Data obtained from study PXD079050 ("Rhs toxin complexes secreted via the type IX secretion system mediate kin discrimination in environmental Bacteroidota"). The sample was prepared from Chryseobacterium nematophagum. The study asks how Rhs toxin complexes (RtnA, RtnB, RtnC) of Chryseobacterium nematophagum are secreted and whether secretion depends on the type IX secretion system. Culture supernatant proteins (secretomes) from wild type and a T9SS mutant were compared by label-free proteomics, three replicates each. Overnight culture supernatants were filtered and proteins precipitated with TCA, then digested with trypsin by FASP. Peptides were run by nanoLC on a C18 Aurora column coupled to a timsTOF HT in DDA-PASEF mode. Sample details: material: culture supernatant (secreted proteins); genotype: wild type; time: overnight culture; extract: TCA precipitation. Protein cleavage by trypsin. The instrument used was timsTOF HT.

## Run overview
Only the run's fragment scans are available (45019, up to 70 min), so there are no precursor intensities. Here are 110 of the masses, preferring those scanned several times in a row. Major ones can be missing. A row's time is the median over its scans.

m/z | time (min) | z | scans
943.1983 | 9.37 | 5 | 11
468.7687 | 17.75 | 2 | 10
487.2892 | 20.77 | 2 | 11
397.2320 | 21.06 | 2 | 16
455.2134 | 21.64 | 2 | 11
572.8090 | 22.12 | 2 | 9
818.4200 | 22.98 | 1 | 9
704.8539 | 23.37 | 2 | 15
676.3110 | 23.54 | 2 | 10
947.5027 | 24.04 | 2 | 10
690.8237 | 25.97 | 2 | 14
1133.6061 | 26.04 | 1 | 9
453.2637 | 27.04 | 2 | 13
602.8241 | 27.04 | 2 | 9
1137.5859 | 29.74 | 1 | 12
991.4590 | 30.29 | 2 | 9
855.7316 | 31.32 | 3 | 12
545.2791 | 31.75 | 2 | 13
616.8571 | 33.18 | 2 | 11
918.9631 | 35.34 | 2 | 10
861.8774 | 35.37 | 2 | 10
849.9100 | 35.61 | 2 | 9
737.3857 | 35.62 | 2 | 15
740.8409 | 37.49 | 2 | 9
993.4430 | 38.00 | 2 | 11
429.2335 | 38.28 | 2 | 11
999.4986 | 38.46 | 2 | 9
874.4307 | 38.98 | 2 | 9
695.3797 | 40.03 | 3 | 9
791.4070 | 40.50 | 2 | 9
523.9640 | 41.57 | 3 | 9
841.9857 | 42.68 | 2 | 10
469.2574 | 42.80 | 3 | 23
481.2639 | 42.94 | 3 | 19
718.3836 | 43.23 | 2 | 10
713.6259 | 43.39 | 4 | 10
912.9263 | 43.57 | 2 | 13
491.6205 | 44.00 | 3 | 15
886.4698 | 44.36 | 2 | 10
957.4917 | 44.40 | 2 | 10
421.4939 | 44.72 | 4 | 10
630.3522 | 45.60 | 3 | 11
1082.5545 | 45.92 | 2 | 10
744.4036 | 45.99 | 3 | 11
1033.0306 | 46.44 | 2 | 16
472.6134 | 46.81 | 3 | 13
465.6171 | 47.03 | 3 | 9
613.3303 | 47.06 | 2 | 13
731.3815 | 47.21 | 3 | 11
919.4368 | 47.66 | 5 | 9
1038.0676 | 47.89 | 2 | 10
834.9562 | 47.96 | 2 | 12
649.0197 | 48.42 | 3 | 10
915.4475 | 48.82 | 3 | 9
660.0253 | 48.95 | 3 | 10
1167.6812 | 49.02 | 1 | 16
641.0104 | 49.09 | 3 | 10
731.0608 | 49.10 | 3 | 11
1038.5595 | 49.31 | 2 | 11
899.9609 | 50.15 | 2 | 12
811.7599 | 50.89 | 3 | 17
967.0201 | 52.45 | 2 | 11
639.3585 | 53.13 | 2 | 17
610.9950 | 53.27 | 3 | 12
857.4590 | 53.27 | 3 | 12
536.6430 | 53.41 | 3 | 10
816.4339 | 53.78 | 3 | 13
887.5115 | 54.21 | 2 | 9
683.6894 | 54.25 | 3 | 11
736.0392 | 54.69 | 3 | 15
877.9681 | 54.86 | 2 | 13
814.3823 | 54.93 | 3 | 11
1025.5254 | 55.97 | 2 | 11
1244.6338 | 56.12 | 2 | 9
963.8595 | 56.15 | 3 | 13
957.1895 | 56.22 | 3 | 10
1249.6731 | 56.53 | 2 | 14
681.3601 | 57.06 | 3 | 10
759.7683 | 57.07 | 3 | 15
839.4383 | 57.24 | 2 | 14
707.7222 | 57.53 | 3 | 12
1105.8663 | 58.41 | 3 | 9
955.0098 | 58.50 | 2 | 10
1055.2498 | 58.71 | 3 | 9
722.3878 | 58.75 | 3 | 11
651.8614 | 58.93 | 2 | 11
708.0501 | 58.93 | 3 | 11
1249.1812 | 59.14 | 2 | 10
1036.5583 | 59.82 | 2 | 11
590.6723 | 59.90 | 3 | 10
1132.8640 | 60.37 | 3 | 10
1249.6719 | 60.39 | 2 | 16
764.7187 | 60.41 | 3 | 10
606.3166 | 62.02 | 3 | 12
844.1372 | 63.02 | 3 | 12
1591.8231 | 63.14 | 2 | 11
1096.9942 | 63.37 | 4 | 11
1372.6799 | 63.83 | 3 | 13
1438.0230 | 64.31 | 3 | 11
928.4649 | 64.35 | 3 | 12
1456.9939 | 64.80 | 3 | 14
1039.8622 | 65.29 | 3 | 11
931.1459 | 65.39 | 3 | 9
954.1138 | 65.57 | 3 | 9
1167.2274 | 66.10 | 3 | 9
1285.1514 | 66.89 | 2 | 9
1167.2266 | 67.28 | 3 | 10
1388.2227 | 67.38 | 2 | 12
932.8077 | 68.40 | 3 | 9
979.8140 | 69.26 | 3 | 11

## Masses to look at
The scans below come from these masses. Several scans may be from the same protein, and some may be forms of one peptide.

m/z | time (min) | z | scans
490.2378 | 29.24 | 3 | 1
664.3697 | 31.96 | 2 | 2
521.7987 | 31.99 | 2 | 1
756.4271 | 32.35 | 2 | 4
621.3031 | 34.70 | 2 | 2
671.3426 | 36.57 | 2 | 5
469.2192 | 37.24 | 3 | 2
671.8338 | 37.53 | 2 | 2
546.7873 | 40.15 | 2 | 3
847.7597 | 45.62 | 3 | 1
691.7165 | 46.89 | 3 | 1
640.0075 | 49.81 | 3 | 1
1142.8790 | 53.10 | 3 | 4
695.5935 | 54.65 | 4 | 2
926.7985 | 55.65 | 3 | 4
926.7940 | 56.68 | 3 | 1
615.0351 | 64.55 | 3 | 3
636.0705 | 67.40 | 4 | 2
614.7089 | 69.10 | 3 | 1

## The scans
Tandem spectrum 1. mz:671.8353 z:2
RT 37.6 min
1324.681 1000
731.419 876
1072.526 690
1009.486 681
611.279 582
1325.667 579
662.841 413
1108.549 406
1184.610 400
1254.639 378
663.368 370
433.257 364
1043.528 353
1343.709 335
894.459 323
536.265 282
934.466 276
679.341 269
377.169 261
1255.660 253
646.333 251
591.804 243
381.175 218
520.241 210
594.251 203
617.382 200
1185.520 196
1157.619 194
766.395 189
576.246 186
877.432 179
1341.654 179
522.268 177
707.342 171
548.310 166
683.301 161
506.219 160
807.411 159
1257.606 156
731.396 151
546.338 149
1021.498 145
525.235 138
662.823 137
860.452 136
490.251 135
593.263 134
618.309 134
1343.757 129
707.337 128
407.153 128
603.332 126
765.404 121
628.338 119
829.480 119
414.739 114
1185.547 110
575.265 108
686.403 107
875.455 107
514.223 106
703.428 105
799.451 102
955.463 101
Match: AYVDQYLIDN[Deamidated]K (confidence 0.98)
Source protein: MACPF domain-containing protein (D1632_02700, A0A3M7LDU7)
Fragment assignments: 377.169 y3, 490.251 y4, 603.332 y5, 662.823 prec-H2O²⁺, 766.395 y6, 877.432 y7-NH3, 894.459 y7, 1009.486 y8, 1108.549 y9

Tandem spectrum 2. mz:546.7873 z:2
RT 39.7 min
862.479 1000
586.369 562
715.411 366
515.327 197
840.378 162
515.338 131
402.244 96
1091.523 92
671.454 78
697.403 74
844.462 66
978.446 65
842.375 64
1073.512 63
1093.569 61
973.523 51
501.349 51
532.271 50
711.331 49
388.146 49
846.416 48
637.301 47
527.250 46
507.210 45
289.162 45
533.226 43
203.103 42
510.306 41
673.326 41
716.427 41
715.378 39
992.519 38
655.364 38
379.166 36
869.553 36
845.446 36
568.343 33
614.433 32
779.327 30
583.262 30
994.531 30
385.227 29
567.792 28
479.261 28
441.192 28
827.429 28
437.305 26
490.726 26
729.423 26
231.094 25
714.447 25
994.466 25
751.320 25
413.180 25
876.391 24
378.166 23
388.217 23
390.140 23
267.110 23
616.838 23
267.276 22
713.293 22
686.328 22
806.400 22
Match: TEFQ[Deamidated]ALLNR (confidence 0.99)
Source protein: MACPF domain-containing protein (D1632_02700, A0A3M7LDU7)
Fragment assignments: 203.103 a2, 231.094 b2, 289.162 y2, 378.166 b3, 402.244 y3, 507.210 b4, 515.327 y4, 586.369 y5, 673.326 b6-H2O, 715.411 y6, 845.446 y7-NH3, 862.479 y7, 973.523 y8-H2O

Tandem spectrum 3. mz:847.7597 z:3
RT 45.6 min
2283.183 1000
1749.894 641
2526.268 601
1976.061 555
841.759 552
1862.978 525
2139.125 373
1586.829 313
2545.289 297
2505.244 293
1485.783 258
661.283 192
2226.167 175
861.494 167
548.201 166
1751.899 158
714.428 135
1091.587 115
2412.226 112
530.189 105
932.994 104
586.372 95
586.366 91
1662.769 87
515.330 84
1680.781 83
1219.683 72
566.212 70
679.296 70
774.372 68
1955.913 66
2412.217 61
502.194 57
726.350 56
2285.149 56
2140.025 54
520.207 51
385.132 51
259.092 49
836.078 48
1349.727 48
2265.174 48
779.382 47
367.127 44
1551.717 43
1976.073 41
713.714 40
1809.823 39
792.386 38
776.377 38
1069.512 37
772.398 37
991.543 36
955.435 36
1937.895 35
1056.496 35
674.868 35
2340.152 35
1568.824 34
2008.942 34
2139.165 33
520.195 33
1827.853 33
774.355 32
Compared with scan 2, the neutral mass is about 1448.70 Da heavier. Recurring here: that scan's y4 and y5. Moved by the same mass: scan 2's b4 to 1955.913 (b16 here).
Match: EEGSYLLYTHEKTEFQALLNR (confidence 0.99)
Source protein: MACPF domain-containing protein (D1632_02700, A0A3M7LDU7)
Fragment assignments: 259.092 b2, 385.132 b4-H2O, 515.330 y4, 548.201 b5-H2O, 566.212 b5, 586.366 y5, 661.283 b6-H2O, 674.868 y11²⁺, 679.296 b6, 714.428 y6, 774.372 b7-H2O, 776.377 b13²⁺, 792.386 b7, 841.759 prec-H2O³⁺, 861.494 y7, 955.435 b8, 1056.496 b9, 1091.587 y9, 1219.683 y10, 1485.783 y12, 1551.717 b13, 1568.824 y13-H2O, 1586.829 y13, 1662.769 b14-H2O, 1680.781 b14, 1749.894 y14, 1809.823 b15-H2O, 1827.853 b15, 1862.978 y15, 1937.895 b16-H2O, 1955.913 b16, 1976.061 y16, 2008.942 b17-H2O, 2139.125 y17, 2140.025 b18, 2226.167 y18, 2265.174 y19-H2O, 2283.183 y19, 2412.217 y20

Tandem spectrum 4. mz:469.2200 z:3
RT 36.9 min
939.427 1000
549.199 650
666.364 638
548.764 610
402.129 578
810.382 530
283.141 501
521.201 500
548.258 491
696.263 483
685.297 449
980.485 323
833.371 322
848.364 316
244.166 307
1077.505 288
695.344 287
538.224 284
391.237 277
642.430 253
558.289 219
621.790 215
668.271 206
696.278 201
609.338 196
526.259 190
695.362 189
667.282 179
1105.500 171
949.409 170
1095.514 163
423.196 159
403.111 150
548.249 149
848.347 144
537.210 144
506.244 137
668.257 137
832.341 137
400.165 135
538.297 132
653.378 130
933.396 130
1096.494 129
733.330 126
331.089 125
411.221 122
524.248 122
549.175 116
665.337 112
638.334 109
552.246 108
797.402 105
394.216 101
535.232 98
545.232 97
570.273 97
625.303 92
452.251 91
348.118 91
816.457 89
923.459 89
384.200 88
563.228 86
Match: YFN[Deamidated]GIDHFYTK (confidence 0.99)
Source protein: MACPF domain-containing protein (D1632_02700, A0A3M7LDU7)
Fragment assignments: 283.141 a2, 411.221 y3, 423.196 int. GIDH, 548.258 y9²⁺, 548.764 y9²⁺ M+1, 558.289 y4, 621.790 y10²⁺, 695.344 y5, 810.382 y6, 848.364 b7, 923.459 y7, 980.485 y8, 1077.505 y9-H2O, 1095.514 y9

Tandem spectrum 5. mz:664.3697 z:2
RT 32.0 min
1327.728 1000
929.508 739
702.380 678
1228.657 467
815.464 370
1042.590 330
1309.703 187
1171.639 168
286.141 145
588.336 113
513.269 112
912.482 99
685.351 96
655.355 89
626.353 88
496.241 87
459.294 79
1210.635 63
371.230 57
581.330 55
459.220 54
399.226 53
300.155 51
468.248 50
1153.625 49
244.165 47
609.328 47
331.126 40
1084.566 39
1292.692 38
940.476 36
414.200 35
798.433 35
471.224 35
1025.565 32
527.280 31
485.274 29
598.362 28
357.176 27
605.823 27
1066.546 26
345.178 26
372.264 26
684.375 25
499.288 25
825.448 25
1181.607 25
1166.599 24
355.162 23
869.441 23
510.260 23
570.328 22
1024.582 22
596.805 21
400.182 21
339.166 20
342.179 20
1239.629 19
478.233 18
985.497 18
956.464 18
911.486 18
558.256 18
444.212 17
Match: VGELNINESKPK (confidence 0.99)
Source protein: MACPF domain-containing protein (D1632_02700, A0A3M7LDU7)
Fragment assignments: 244.165 y2, 286.141 b3, 300.155 int. GEL, 331.126 int. NES, 339.166 int. ELN-H2O, 342.179 int. NIN, 345.178 int. ESK, 357.176 int. ELN, 371.230 a4, 372.264 y3, 399.226 b4, 414.200 int. GELN, 444.212 int. INES, 459.220 int. NESK, 459.294 y4, 471.224 int. NINE, 485.274 a5, 496.241 b5-NH3, 513.269 b5, 570.328 y5-H2O, 588.336 y5, 598.362 a6, 605.823 y11-H2O²⁺, 609.328 b6-NH3, 626.353 b6, 655.355 prec-H2O²⁺, 684.375 y6-H2O, 685.351 y6-NH3, 702.380 y6, 798.433 y7-NH3, 815.464 y7, 869.441 b8, 912.482 y8-NH3, 929.508 y8, 956.464 b9, 1024.582 y9-H2O, 1025.565 y9-NH3, 1042.590 y9, 1084.566 b10, 1153.625 y10-H2O, 1171.639 y10, 1228.657 y11, 1327.728 prec

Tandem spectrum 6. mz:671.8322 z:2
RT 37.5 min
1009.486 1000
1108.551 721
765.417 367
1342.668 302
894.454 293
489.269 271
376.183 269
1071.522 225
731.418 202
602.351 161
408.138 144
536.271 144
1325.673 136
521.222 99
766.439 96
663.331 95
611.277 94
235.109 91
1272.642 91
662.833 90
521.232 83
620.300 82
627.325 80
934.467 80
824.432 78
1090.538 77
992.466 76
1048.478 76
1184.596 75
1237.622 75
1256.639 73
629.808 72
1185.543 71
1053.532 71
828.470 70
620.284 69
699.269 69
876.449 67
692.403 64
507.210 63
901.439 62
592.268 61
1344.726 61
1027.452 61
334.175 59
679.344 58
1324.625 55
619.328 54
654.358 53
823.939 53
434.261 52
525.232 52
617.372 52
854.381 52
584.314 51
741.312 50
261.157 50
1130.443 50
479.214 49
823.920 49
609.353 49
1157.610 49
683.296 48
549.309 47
Same precursor as scan 1 and at about the same time. A modification may sit on another residue here, which would move the fragments between the two sites. Shared peaks include scan 1's y7, y8 and y9.
Match: AYVDQ[Deamidated]YLIDNK (confidence 0.99)
Source protein: MACPF domain-containing protein (D1632_02700, A0A3M7LDU7)
Fragment assignments: 235.109 b2, 261.157 y2, 334.175 b3, 376.183 y3, 408.138 int. DQ[Deamidated]Y, 489.269 y4, 507.210 int. YVDQ[Deamidated], 521.222 int. DQ[Deamidated]YL, 602.351 y5, 662.833 prec-H2O²⁺, 663.331 prec-H2O²⁺ M+1, 741.312 b6, 765.417 y6, 854.381 b7, 876.449 y7-H2O, 894.454 y7, 992.466 y8-NH3, 1009.486 y8, 1090.538 y9-H2O, 1108.551 y9

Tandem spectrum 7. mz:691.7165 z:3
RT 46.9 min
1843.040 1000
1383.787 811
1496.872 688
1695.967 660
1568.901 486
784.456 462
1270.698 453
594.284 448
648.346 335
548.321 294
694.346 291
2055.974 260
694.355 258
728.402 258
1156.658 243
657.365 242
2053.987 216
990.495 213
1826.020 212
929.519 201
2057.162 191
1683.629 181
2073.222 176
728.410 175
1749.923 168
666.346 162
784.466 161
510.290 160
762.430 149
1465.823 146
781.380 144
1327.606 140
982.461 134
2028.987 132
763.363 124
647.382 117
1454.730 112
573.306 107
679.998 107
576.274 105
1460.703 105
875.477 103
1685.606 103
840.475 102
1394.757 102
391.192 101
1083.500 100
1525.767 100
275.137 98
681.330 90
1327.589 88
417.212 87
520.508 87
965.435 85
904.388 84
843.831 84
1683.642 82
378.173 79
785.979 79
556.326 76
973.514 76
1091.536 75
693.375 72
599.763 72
Match: TEFQALLNRAPNAVPIYR (confidence 0.99)
Source protein: MACPF domain-containing protein (D1632_02700, A0A3M7LDU7)
Fragment assignments: 548.321 y4, 647.382 y5, 784.456 y14²⁺, 929.519 y8, 1156.658 y10, 1270.698 y11, 1383.787 y12, 1496.872 y13, 1695.967 y15, 1826.020 y16-NH3, 1843.040 y16

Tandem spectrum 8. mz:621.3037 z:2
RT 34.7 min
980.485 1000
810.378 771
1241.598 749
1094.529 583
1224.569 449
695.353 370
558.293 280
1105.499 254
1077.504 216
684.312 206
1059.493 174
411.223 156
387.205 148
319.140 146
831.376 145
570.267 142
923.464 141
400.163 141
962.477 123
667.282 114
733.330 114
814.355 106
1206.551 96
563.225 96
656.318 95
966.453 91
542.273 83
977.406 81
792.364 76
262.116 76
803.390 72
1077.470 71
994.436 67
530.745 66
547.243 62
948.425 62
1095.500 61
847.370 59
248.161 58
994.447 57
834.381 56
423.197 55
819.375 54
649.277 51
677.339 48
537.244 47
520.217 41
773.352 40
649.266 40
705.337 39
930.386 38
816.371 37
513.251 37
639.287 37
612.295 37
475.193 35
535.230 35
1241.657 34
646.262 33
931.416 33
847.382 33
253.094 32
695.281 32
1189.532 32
Against scan 4, the neutral mass is about 164.05 Da lighter. Recurring here: scan 4's y3, y4, y5, y6, y7 and y8. Moved by the same mass: scan 4's b7 to 684.312 (b6 here).
Match: FNGIDHFYTK (confidence 0.99)
Source protein: MACPF domain-containing protein (D1632_02700, A0A3M7LDU7)
Fragment assignments: 248.161 y2, 253.094 int. DH, 262.116 b2, 319.140 b3, 400.163 int. DHF, 411.223 y3, 423.197 int. GIDH, 558.293 y4, 563.225 int. DHFY, 612.295 prec-H2O²⁺, 656.318 a6, 667.282 b6-NH3, 677.339 y5-H2O, 684.312 b6, 695.353 y5, 792.364 y6-H2O, 803.390 a7, 810.378 y6, 814.355 b7-NH3, 831.376 b7, 923.464 y7, 962.477 y8-H2O, 966.453 a8, 977.406 b8-NH3, 980.485 y8, 994.447 b8, 1077.470 b9-H2O, 1077.504 y9-NH3, 1094.529 y9, 1095.500 b9, 1241.598 prec

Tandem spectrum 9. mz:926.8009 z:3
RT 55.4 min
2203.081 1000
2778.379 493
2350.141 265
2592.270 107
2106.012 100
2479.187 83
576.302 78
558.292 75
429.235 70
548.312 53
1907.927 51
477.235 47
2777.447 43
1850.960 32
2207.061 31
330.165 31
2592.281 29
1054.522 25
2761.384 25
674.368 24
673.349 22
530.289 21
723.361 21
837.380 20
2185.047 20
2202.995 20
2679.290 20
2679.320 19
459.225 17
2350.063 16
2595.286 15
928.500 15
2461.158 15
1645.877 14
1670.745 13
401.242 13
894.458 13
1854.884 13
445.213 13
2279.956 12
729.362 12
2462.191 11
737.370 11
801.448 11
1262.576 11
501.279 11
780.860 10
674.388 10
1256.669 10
Match: VSLEFPPTPIHQYFNGIDHFYTR (confidence 0.90)
Source protein: MACPF domain-containing protein (D1632_02700, A0A3M7LDU7)
Fragment assignments: 330.165 int. SLE, 401.242 a4, 429.235 b4, 477.235 int. SLEF, 548.312 a5, 558.292 b5-H2O, 576.302 b5, 673.349 b6, 723.361 y5, 780.860 y12²⁺, 1907.927 y15, 2106.012 y17, 2185.047 y18-H2O, 2203.081 y18, 2350.141 y19, 2461.158 y20-H2O, 2462.191 y20-NH3, 2479.187 y20, 2592.270 y21, 2679.290 y22, 2778.379 prec

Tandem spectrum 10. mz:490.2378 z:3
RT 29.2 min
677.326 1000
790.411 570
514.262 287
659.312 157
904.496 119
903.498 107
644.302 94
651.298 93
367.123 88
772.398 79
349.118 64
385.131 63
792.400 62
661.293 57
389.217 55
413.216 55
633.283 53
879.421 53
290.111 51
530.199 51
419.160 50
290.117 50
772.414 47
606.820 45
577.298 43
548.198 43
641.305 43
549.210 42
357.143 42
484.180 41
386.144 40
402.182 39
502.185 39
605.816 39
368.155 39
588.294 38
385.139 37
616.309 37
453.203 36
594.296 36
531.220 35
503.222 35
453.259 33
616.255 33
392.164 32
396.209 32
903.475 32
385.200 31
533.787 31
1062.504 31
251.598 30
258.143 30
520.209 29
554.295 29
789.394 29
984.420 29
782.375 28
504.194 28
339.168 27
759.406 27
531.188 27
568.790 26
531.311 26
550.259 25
Relative to scan 3, this peptide measures about 1072.57 Da lighter. Shifted by that mass: that scan's y12 to 413.216 (y3 here), y13 to 514.262 (y4 here), y14 to 677.326 (y5 here), y15 to 790.411 (y6 here), y16 to 903.498 (y7 here).
Match: EEGSYLLYTHEK (confidence 0.99)
Source protein: MACPF domain-containing protein (D1632_02700, A0A3M7LDU7)
Fragment assignments: 258.143 y2-H2O, 339.168 y5²⁺, 368.155 int. THE, 385.139 b4-H2O, 385.200 y9³⁺, 402.182 int. YTH, 413.216 y3, 514.262 y4, 531.220 int. YTHE, 533.787 y8²⁺, 548.198 b5-H2O, 568.790 y9-NH3²⁺, 577.298 y9²⁺, 605.816 y10²⁺, 659.312 y5-H2O, 661.293 b6-H2O, 677.326 y5, 772.398 y6-H2O, 790.411 y6, 903.498 y7, 904.496 y7 M+1

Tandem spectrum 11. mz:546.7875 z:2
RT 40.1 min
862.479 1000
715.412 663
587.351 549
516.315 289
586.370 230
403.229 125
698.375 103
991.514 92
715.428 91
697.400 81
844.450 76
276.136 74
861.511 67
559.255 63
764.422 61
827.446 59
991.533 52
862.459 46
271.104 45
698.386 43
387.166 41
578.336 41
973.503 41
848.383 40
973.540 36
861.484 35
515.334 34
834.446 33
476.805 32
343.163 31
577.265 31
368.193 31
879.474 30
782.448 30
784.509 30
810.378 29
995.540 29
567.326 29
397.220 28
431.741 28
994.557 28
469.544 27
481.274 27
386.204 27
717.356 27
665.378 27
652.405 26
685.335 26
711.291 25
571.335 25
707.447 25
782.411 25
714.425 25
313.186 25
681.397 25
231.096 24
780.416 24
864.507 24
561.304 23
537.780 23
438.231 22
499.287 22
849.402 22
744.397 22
The same precursor as scan 2 and at about the same time. A modification may sit on another residue here, which would move the fragments between the two sites. The peaks in common include scan 2's b2, y6 and y7.
Match: TEFQALLN[Deamidated]R (confidence 0.95)
Source protein: MACPF domain-containing protein (D1632_02700, A0A3M7LDU7)
Fragment assignments: 231.096 b2, 276.136 int. FQ, 313.186 int. QAL, 386.204 y3-NH3, 403.229 y3, 431.741 y7²⁺, 499.287 y4-NH3, 516.315 y4, 537.780 prec-H2O²⁺, 559.255 b5-H2O, 577.265 b5, 587.351 y5, 698.386 y6-NH3, 715.412 y6, 862.479 y7, 973.503 y8-H2O, 991.514 y8

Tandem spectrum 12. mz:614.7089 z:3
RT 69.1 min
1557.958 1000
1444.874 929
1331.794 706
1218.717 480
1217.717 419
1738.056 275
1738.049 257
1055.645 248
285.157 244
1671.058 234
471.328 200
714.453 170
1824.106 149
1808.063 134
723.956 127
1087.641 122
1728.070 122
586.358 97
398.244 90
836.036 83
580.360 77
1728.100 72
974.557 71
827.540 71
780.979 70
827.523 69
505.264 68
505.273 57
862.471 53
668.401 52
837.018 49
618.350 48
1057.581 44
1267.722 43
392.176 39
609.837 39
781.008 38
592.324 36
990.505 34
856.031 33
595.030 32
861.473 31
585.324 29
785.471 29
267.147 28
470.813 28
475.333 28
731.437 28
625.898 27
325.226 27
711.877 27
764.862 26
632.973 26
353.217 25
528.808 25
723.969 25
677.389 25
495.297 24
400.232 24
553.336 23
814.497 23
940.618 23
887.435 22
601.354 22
Match: NGLLIIYDLIKDPVKK (confidence 0.99)
Source protein: MACPF domain-containing protein (D1632_02700, A0A3M7LDU7)
Fragment assignments: 267.147 b3-H2O, 285.157 b3, 325.226 int. PVK, 398.244 b4, 470.813 y8²⁺, 471.328 y4, 505.264 int. IIYD, 586.358 y5, 601.354 y10-NH3²⁺, 677.389 b12-H2O²⁺, 714.453 y6, 827.523 y14-NH3²⁺, 827.540 y7, 836.036 y14²⁺, 856.031 y15-NH3²⁺, 940.618 y8, 1055.645 y9, 1218.717 y10, 1331.794 y11, 1444.874 y12, 1557.958 y13, 1671.058 y14, 1728.070 y15

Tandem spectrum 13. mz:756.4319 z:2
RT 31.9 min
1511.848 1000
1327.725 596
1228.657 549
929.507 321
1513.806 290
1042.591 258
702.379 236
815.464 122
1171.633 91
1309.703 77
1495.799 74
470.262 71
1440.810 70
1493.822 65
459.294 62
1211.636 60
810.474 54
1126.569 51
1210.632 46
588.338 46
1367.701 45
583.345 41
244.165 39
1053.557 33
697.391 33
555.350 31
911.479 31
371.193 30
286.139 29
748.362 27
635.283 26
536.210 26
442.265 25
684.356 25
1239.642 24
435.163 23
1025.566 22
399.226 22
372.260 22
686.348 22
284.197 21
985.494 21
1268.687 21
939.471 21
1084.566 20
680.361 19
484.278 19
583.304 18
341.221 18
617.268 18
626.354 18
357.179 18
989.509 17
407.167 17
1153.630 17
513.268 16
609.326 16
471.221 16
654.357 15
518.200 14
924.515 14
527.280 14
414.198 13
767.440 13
Compared with scan 5, this peptide measures about 184.12 Da heavier. Shared peaks include scan 5's y4, y5, y6, y7, y8, y9, y10 and y11. Moved by the same mass: scan 5's b3 to 470.262 (b5 here), b4 to 583.345 (b6 here), b5 to 697.391 (b7 here), b6 to 810.474 (b8 here), b8 to 1053.557 (b10 here).
Match: ALVGELNINESKPK (confidence 0.99)
Source protein: MACPF domain-containing protein (D1632_02700, A0A3M7LDU7)
Fragment assignments: 244.165 y2, 284.197 b3, 286.139 int. VGE, 341.221 b4, 357.179 int. ELN, 372.260 y3, 399.226 y7-H2O²⁺, 414.198 int. GELN, 442.265 y4-NH3, 459.294 y4, 470.262 b5, 471.221 int. NINE, 555.350 a6, 583.345 b6, 588.338 y5, 680.361 b7-NH3, 697.391 b7, 702.379 y6, 810.474 b8, 815.464 y7, 924.515 b9, 929.507 y8, 1025.566 y9-NH3, 1042.591 y9, 1053.557 b10, 1153.630 y10-H2O, 1171.633 y10, 1211.636 y11-NH3, 1228.657 y11, 1268.687 b12, 1309.703 y12-H2O, 1327.725 y12, 1440.810 y13, 1511.848 prec

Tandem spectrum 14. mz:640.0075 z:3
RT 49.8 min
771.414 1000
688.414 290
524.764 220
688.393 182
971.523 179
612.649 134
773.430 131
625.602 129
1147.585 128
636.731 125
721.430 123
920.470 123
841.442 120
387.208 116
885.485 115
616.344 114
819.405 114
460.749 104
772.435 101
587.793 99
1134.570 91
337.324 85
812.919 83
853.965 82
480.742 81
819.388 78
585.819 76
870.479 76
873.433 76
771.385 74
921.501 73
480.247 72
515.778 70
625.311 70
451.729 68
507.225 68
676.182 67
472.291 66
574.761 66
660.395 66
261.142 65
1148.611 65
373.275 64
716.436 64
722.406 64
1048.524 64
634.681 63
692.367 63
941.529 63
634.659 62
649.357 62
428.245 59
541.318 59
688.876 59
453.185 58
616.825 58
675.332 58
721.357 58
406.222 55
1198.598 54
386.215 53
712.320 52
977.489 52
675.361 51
Match: RMEVGFVTGAVPVDWVR (confidence 0.90)
Source protein: Phosphoribosylformylglycinamidine synthase (D1632_12975, A0A3M7L7D6)
Fragment assignments: 386.215 y6²⁺, 451.729 b8-H2O²⁺, 480.247 b9-H2O²⁺, 480.742 b9-NH3²⁺, 524.764 b10²⁺, 721.357 b14-NH3²⁺, 771.414 y6, 819.405 b7, 870.479 y7, 920.470 b8, 941.529 y8, 977.489 b9, 1048.524 b10, 1147.585 b11

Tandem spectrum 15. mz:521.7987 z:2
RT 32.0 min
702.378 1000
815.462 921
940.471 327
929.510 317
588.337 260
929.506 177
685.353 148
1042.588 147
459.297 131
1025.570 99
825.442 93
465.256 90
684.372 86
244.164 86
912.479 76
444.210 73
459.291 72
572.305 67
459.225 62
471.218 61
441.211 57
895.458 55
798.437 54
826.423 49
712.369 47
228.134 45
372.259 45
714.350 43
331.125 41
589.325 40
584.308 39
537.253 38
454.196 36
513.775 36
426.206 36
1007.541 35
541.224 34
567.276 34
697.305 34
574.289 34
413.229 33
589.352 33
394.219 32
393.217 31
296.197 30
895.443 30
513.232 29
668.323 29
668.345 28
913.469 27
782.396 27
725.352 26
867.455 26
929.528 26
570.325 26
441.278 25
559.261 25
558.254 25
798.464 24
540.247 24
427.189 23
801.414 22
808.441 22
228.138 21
Against scan 5, this peptide measures about 285.14 Da lighter. Recurring here: that scan's y2, y3, y4, y5, y6, y7 and y8. Moved by the same mass: that scan's b5 to 228.134 (b2 here), b8 to 584.308 (b5 here).
Match: LNINESKPK (confidence 0.99)
Source protein: MACPF domain-containing protein (D1632_02700, A0A3M7LDU7)
Fragment assignments: 228.134 b2, 244.164 y2, 331.125 int. NES, 372.259 y3, 441.278 y4-H2O, 444.210 int. INES, 459.291 y4, 465.256 y8²⁺, 471.218 int. NINE, 567.276 b5-NH3, 570.325 y5-H2O, 584.308 b5, 588.337 y5, 684.372 y6-H2O, 685.353 y6-NH3, 702.378 y6, 782.396 b7-NH3, 798.437 y7-NH3, 815.462 y7, 912.479 y8-NH3, 929.506 y8, 1042.588 prec

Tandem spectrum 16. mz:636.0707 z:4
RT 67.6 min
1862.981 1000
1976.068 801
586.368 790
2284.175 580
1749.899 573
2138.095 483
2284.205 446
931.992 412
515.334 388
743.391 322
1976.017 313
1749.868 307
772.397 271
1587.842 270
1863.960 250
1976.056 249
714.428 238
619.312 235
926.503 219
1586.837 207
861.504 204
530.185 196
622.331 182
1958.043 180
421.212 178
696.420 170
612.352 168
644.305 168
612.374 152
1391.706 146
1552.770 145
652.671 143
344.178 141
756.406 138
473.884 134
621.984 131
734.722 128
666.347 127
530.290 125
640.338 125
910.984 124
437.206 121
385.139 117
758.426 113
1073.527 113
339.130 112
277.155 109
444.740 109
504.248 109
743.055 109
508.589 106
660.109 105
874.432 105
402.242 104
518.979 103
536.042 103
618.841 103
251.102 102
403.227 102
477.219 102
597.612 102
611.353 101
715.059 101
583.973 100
The same neutral mass as scan 3, in a different charge state, but 22 min later. The peaks in common include scan 3's y4, y5, y6, y7, y13, y14, y15 and y16.
Match: EEGSYLLYTHEKTEFQALLNR (confidence 0.99)
Source protein: MACPF domain-containing protein (D1632_02700, A0A3M7LDU7)
Fragment assignments: 385.139 b4-H2O, 402.242 y3, 421.212 int. GSYL, 515.334 y4, 583.973 y14³⁺, 586.368 y5, 666.347 y11-NH3²⁺, 714.428 y6, 743.391 y12²⁺, 861.504 y7, 931.992 y15²⁺, 1586.837 y13, 1587.842 y13 M+1, 1749.899 y14, 1862.981 y15, 1958.043 y16-H2O, 1976.056 y16

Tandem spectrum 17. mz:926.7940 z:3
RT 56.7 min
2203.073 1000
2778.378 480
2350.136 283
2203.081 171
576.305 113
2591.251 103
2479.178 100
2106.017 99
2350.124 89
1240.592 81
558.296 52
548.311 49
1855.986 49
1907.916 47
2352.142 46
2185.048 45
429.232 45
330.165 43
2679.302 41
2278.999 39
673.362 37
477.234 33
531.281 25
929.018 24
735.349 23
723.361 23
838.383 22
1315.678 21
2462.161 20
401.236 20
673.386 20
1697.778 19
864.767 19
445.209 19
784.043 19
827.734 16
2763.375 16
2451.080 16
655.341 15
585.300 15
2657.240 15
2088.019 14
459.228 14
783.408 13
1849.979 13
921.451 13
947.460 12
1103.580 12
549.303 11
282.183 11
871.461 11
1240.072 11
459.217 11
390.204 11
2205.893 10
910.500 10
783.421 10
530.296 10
Same precursor as scan 9. The peaks in common include that scan's b6, y5, y15, y17, y18, y19, y20 and y22.
Match: VSLEFPPTPIHQYFNGIDHFYTR (confidence 0.90)
Source protein: MACPF domain-containing protein (D1632_02700, A0A3M7LDU7)
Fragment assignments: 282.183 b3-H2O, 330.165 int. SLE, 390.204 int. LEF, 401.236 a4, 429.232 b4, 477.234 int. SLEF, 548.311 a5, 558.296 b5-H2O, 576.305 b5, 655.341 b6-H2O, 673.362 b6, 723.361 y5, 838.383 y6, 871.461 b8, 1697.778 y13, 1907.916 y15, 2088.019 y17-H2O, 2106.017 y17, 2185.048 y18-H2O, 2203.073 y18, 2350.136 y19, 2462.161 y20-NH3, 2479.178 y20, 2679.302 y22, 2778.378 prec

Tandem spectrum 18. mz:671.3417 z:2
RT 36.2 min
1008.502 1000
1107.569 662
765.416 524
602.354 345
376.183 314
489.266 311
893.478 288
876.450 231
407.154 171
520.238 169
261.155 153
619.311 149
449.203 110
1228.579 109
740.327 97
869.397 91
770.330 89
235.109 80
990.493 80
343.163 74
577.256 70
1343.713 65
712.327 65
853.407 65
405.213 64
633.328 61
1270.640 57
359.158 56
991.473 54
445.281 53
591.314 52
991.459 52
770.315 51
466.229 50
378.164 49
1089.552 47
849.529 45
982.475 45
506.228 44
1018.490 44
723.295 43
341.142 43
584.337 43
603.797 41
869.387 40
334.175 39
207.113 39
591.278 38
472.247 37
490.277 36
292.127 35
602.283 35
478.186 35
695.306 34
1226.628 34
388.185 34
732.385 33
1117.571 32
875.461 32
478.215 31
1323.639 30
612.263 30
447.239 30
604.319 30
Against scan 6, this peptide measures about 0.98 Da lighter. The peaks in common include scan 6's b2, b3, y2, y3, y4, y5 and y6. Shifted by that mass: that scan's b6 to 740.327, b7 to 853.407, y7 to 893.478, y8 to 1008.502, y9 to 1107.569.
Match: AYVDQYLIDNK (confidence 0.99)
Source protein: MACPF domain-containing protein (D1632_02700, A0A3M7LDU7)
Fragment assignments: 207.113 a2, 235.109 b2, 261.155 y2, 292.127 int. QY, 334.175 b3, 343.163 int. VDQ, 359.158 y3-NH3, 376.183 y3, 378.164 int. YVD, 405.213 int. QYL, 407.154 int. DQY, 447.239 y7²⁺, 449.203 b4, 472.247 y4-NH3, 489.266 y4, 506.228 int. YVDQ, 520.238 int. DQYL, 577.256 b5, 584.337 y5-H2O, 602.354 y5, 712.327 a6, 723.295 b6-NH3, 740.327 b6, 765.416 y6, 853.407 b7, 875.461 y7-H2O, 876.450 y7-NH3, 893.478 y7, 990.493 y8-H2O, 991.473 y8-NH3, 1008.502 y8, 1089.552 y9-H2O, 1107.569 y9, 1270.640 y10

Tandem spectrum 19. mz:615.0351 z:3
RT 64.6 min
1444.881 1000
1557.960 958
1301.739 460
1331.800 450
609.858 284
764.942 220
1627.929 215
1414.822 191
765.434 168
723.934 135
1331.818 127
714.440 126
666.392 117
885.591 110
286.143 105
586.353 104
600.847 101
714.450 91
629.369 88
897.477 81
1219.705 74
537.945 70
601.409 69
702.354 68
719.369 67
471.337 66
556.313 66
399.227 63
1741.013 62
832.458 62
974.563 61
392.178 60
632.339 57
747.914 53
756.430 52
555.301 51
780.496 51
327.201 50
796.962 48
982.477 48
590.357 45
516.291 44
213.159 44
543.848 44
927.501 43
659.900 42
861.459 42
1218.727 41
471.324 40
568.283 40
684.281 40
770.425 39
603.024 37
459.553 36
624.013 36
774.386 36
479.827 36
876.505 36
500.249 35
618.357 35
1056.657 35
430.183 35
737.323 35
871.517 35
Compared with scan 12, the neutral mass is about 0.98 Da heavier. The peaks in common include that scan's y4, y5, y6, y10, y11, y12 and y13. Moved by the same mass: that scan's b3 to 286.143, b4 to 399.227.
Match: N[Deamidated]GLLIIYDLIKDPVKK (confidence 0.60)
Source protein: MACPF domain-containing protein (D1632_02700, A0A3M7LDU7), if the peptide is right
Fragment assignments: 286.143 b3, 399.227 b4, 471.324 y4, 586.353 y5, 600.847 y10-H2O²⁺, 609.858 y10²⁺, 629.369 b11²⁺, 666.392 y11²⁺, 714.440 y12-NH3²⁺, 714.450 y6, 1218.727 y10, 1331.800 y11, 1444.881 y12, 1557.960 y13

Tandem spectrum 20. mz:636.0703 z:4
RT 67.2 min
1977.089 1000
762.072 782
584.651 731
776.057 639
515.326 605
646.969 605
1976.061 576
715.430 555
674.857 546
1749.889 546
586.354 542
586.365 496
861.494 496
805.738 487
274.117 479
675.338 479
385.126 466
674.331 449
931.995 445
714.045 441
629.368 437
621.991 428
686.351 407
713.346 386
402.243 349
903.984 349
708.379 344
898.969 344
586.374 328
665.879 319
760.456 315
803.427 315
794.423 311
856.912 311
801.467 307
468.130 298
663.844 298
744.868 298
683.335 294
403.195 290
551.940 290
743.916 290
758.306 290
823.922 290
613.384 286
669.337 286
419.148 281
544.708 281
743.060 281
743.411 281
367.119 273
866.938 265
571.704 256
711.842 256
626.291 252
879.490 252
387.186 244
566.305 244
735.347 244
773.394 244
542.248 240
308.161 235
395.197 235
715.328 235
The same precursor as scan 16 and at about the same time. Shared peaks include that scan's y3, y4, y5, y7, y14, y15²⁺ and y16.
Match: EEGSYLLYTHEKTEFQALLNR (confidence 0.90)
Source protein: MACPF domain-containing protein (D1632_02700, A0A3M7LDU7)
Fragment assignments: 402.243 y3, 515.326 y4, 586.365 y5, 674.857 y11²⁺, 861.494 y7, 866.938 y14-NH3²⁺, 931.995 y15²⁺, 1749.889 y14, 1976.061 y16

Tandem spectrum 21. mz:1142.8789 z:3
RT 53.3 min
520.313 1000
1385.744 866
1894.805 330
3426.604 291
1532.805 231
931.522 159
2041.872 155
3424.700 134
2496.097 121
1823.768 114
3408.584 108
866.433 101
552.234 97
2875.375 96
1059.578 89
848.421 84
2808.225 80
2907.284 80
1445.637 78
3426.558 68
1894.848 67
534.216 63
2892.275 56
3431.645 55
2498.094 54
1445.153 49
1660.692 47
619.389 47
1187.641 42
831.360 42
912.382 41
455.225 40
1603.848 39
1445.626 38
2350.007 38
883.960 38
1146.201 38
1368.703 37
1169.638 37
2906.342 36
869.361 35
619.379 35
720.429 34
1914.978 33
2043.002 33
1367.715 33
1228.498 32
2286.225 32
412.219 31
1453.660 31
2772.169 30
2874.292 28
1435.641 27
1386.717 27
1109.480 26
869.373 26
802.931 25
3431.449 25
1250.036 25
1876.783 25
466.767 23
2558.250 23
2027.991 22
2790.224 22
Match: TEGTYPGYTEEGVEFYAFPTQQPNTVPIYK (confidence 0.90)
Source protein: MACPF domain-containing protein (D1632_02700, A0A3M7LDU7)
Fragment assignments: 412.219 int. PNTV, 455.225 int. PTQQ, 520.313 y4, 534.216 b5-H2O, 552.234 b5, 619.379 y5, 720.429 y6, 869.373 b8, 883.960 y15²⁺, 931.522 y8, 1059.578 y9, 1169.638 y10-H2O, 1187.641 y10, 1228.498 b11, 1367.715 y12-H2O, 1368.703 y12-NH3, 1385.744 y12, 1532.805 y13, 1603.848 y14, 1660.692 b15, 1823.768 b16, 1876.783 b17-H2O, 1894.805 b17, 2041.872 b18, 2043.002 y17, 2350.007 b21-H2O, 2496.097 b22, 2558.250 y22, 2790.224 b25-H2O, 2808.225 b25, 2875.375 y25, 2907.284 b26, 3426.604 prec

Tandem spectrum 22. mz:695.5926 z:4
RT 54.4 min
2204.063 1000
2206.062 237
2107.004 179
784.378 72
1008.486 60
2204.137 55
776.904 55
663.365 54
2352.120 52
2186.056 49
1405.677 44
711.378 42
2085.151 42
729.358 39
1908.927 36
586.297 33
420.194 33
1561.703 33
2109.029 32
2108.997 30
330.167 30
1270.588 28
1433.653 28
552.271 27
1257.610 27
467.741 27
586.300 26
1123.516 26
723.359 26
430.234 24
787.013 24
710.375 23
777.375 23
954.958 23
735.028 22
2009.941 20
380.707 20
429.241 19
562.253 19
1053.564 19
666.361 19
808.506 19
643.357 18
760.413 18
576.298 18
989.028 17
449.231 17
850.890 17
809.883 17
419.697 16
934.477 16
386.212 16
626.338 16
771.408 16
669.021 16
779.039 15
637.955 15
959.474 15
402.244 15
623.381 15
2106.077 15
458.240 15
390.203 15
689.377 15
Against scan 9, this peptide measures about 0.96 Da heavier. Shared peaks include that scan's b4, b5 and y5. Shifted by that mass: that scan's y15 to 1908.927, y17 to 2107.004, y18 to 2204.063.
Match: VSLEFPPTPIHQYFN[Deamidated]GIDHFYTR (confidence 0.99)
Source protein: MACPF domain-containing protein (D1632_02700, A0A3M7LDU7)
Fragment assignments: 330.167 int. SLE, 390.203 int. LEF, 419.697 y6²⁺, 429.241 b4, 562.253 y9²⁺, 576.298 b5, 586.297 y4, 643.357 int. PPTPIH, 723.359 y5, 784.378 y19³⁺, 954.958 y15²⁺, 1008.486 y8, 1123.516 y9, 1270.588 y10, 1433.653 y11, 1561.703 y12, 1908.927 y15, 2009.941 y16, 2107.004 y17, 2186.056 y18-H2O, 2204.063 y18

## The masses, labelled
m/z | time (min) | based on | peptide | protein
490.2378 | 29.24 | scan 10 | EEGSYLLYTHEK | MACPF domain-containing protein (A0A3M7LDU7)
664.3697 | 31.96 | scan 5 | VGELNINESKPK | MACPF domain-containing protein (A0A3M7LDU7)
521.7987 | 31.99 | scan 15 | LNINESKPK | MACPF domain-containing protein (A0A3M7LDU7)
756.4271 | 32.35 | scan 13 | ALVGELNINESKPK | MACPF domain-containing protein (A0A3M7LDU7)
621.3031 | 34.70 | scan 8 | FNGIDHFYTK | MACPF domain-containing protein (A0A3M7LDU7)
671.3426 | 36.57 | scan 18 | AYVDQYLIDNK | MACPF domain-containing protein (A0A3M7LDU7)
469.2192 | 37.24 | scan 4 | YFN[Deamidated]GIDHFYTK | MACPF domain-containing protein (A0A3M7LDU7)
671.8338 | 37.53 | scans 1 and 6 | AYVDQ[Deamidated]YLIDNK | MACPF domain-containing protein (A0A3M7LDU7)
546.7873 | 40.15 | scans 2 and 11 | TEFQ[Deamidated]ALLNR | MACPF domain-containing protein (A0A3M7LDU7)
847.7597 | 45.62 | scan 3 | EEGSYLLYTHEKTEFQALLNR | MACPF domain-containing protein (A0A3M7LDU7)
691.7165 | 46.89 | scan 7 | TEFQALLNRAPNAVPIYR | MACPF domain-containing protein (A0A3M7LDU7)
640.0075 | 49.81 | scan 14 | RMEVGFVTGAVPVDWVR | Phosphoribosylformylglycinamidine synthase (A0A3M7L7D6)
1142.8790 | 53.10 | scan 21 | TEGTYPGYTEEGVEFYAFPTQQPNTVPIYK | MACPF domain-containing protein (A0A3M7LDU7)
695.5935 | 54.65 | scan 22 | VSLEFPPTPIHQYFN[Deamidated]GIDHFYTR | MACPF domain-containing protein (A0A3M7LDU7)
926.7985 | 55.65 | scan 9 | VSLEFPPTPIHQYFNGIDHFYTR | MACPF domain-containing protein (A0A3M7LDU7)
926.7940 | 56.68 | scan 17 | VSLEFPPTPIHQYFNGIDHFYTR | MACPF domain-containing protein (A0A3M7LDU7)
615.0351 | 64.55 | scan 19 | N[Deamidated]GLLIIYDLIKDPVKK (uncertain) | MACPF domain-containing protein (A0A3M7LDU7), if the peptide is right
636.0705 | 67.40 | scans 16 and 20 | EEGSYLLYTHEKTEFQALLNR | MACPF domain-containing protein (A0A3M7LDU7)
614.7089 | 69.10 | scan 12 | NGLLIIYDLIKDPVKK | MACPF domain-containing protein (A0A3M7LDU7)

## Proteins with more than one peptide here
- Scans 1, 2, 3, 4, 5, 6, 7, 8, 9, 10, 11, 12, 13, 15, 16, 17, 18, 20, 21 and 22: 13 peptides of MACPF domain-containing protein (D1632_02700, A0A3M7LDU7). These scans cover residues 271-284, 307-322 and 327-431 of its 460 residues. Scan 19 may belong here too.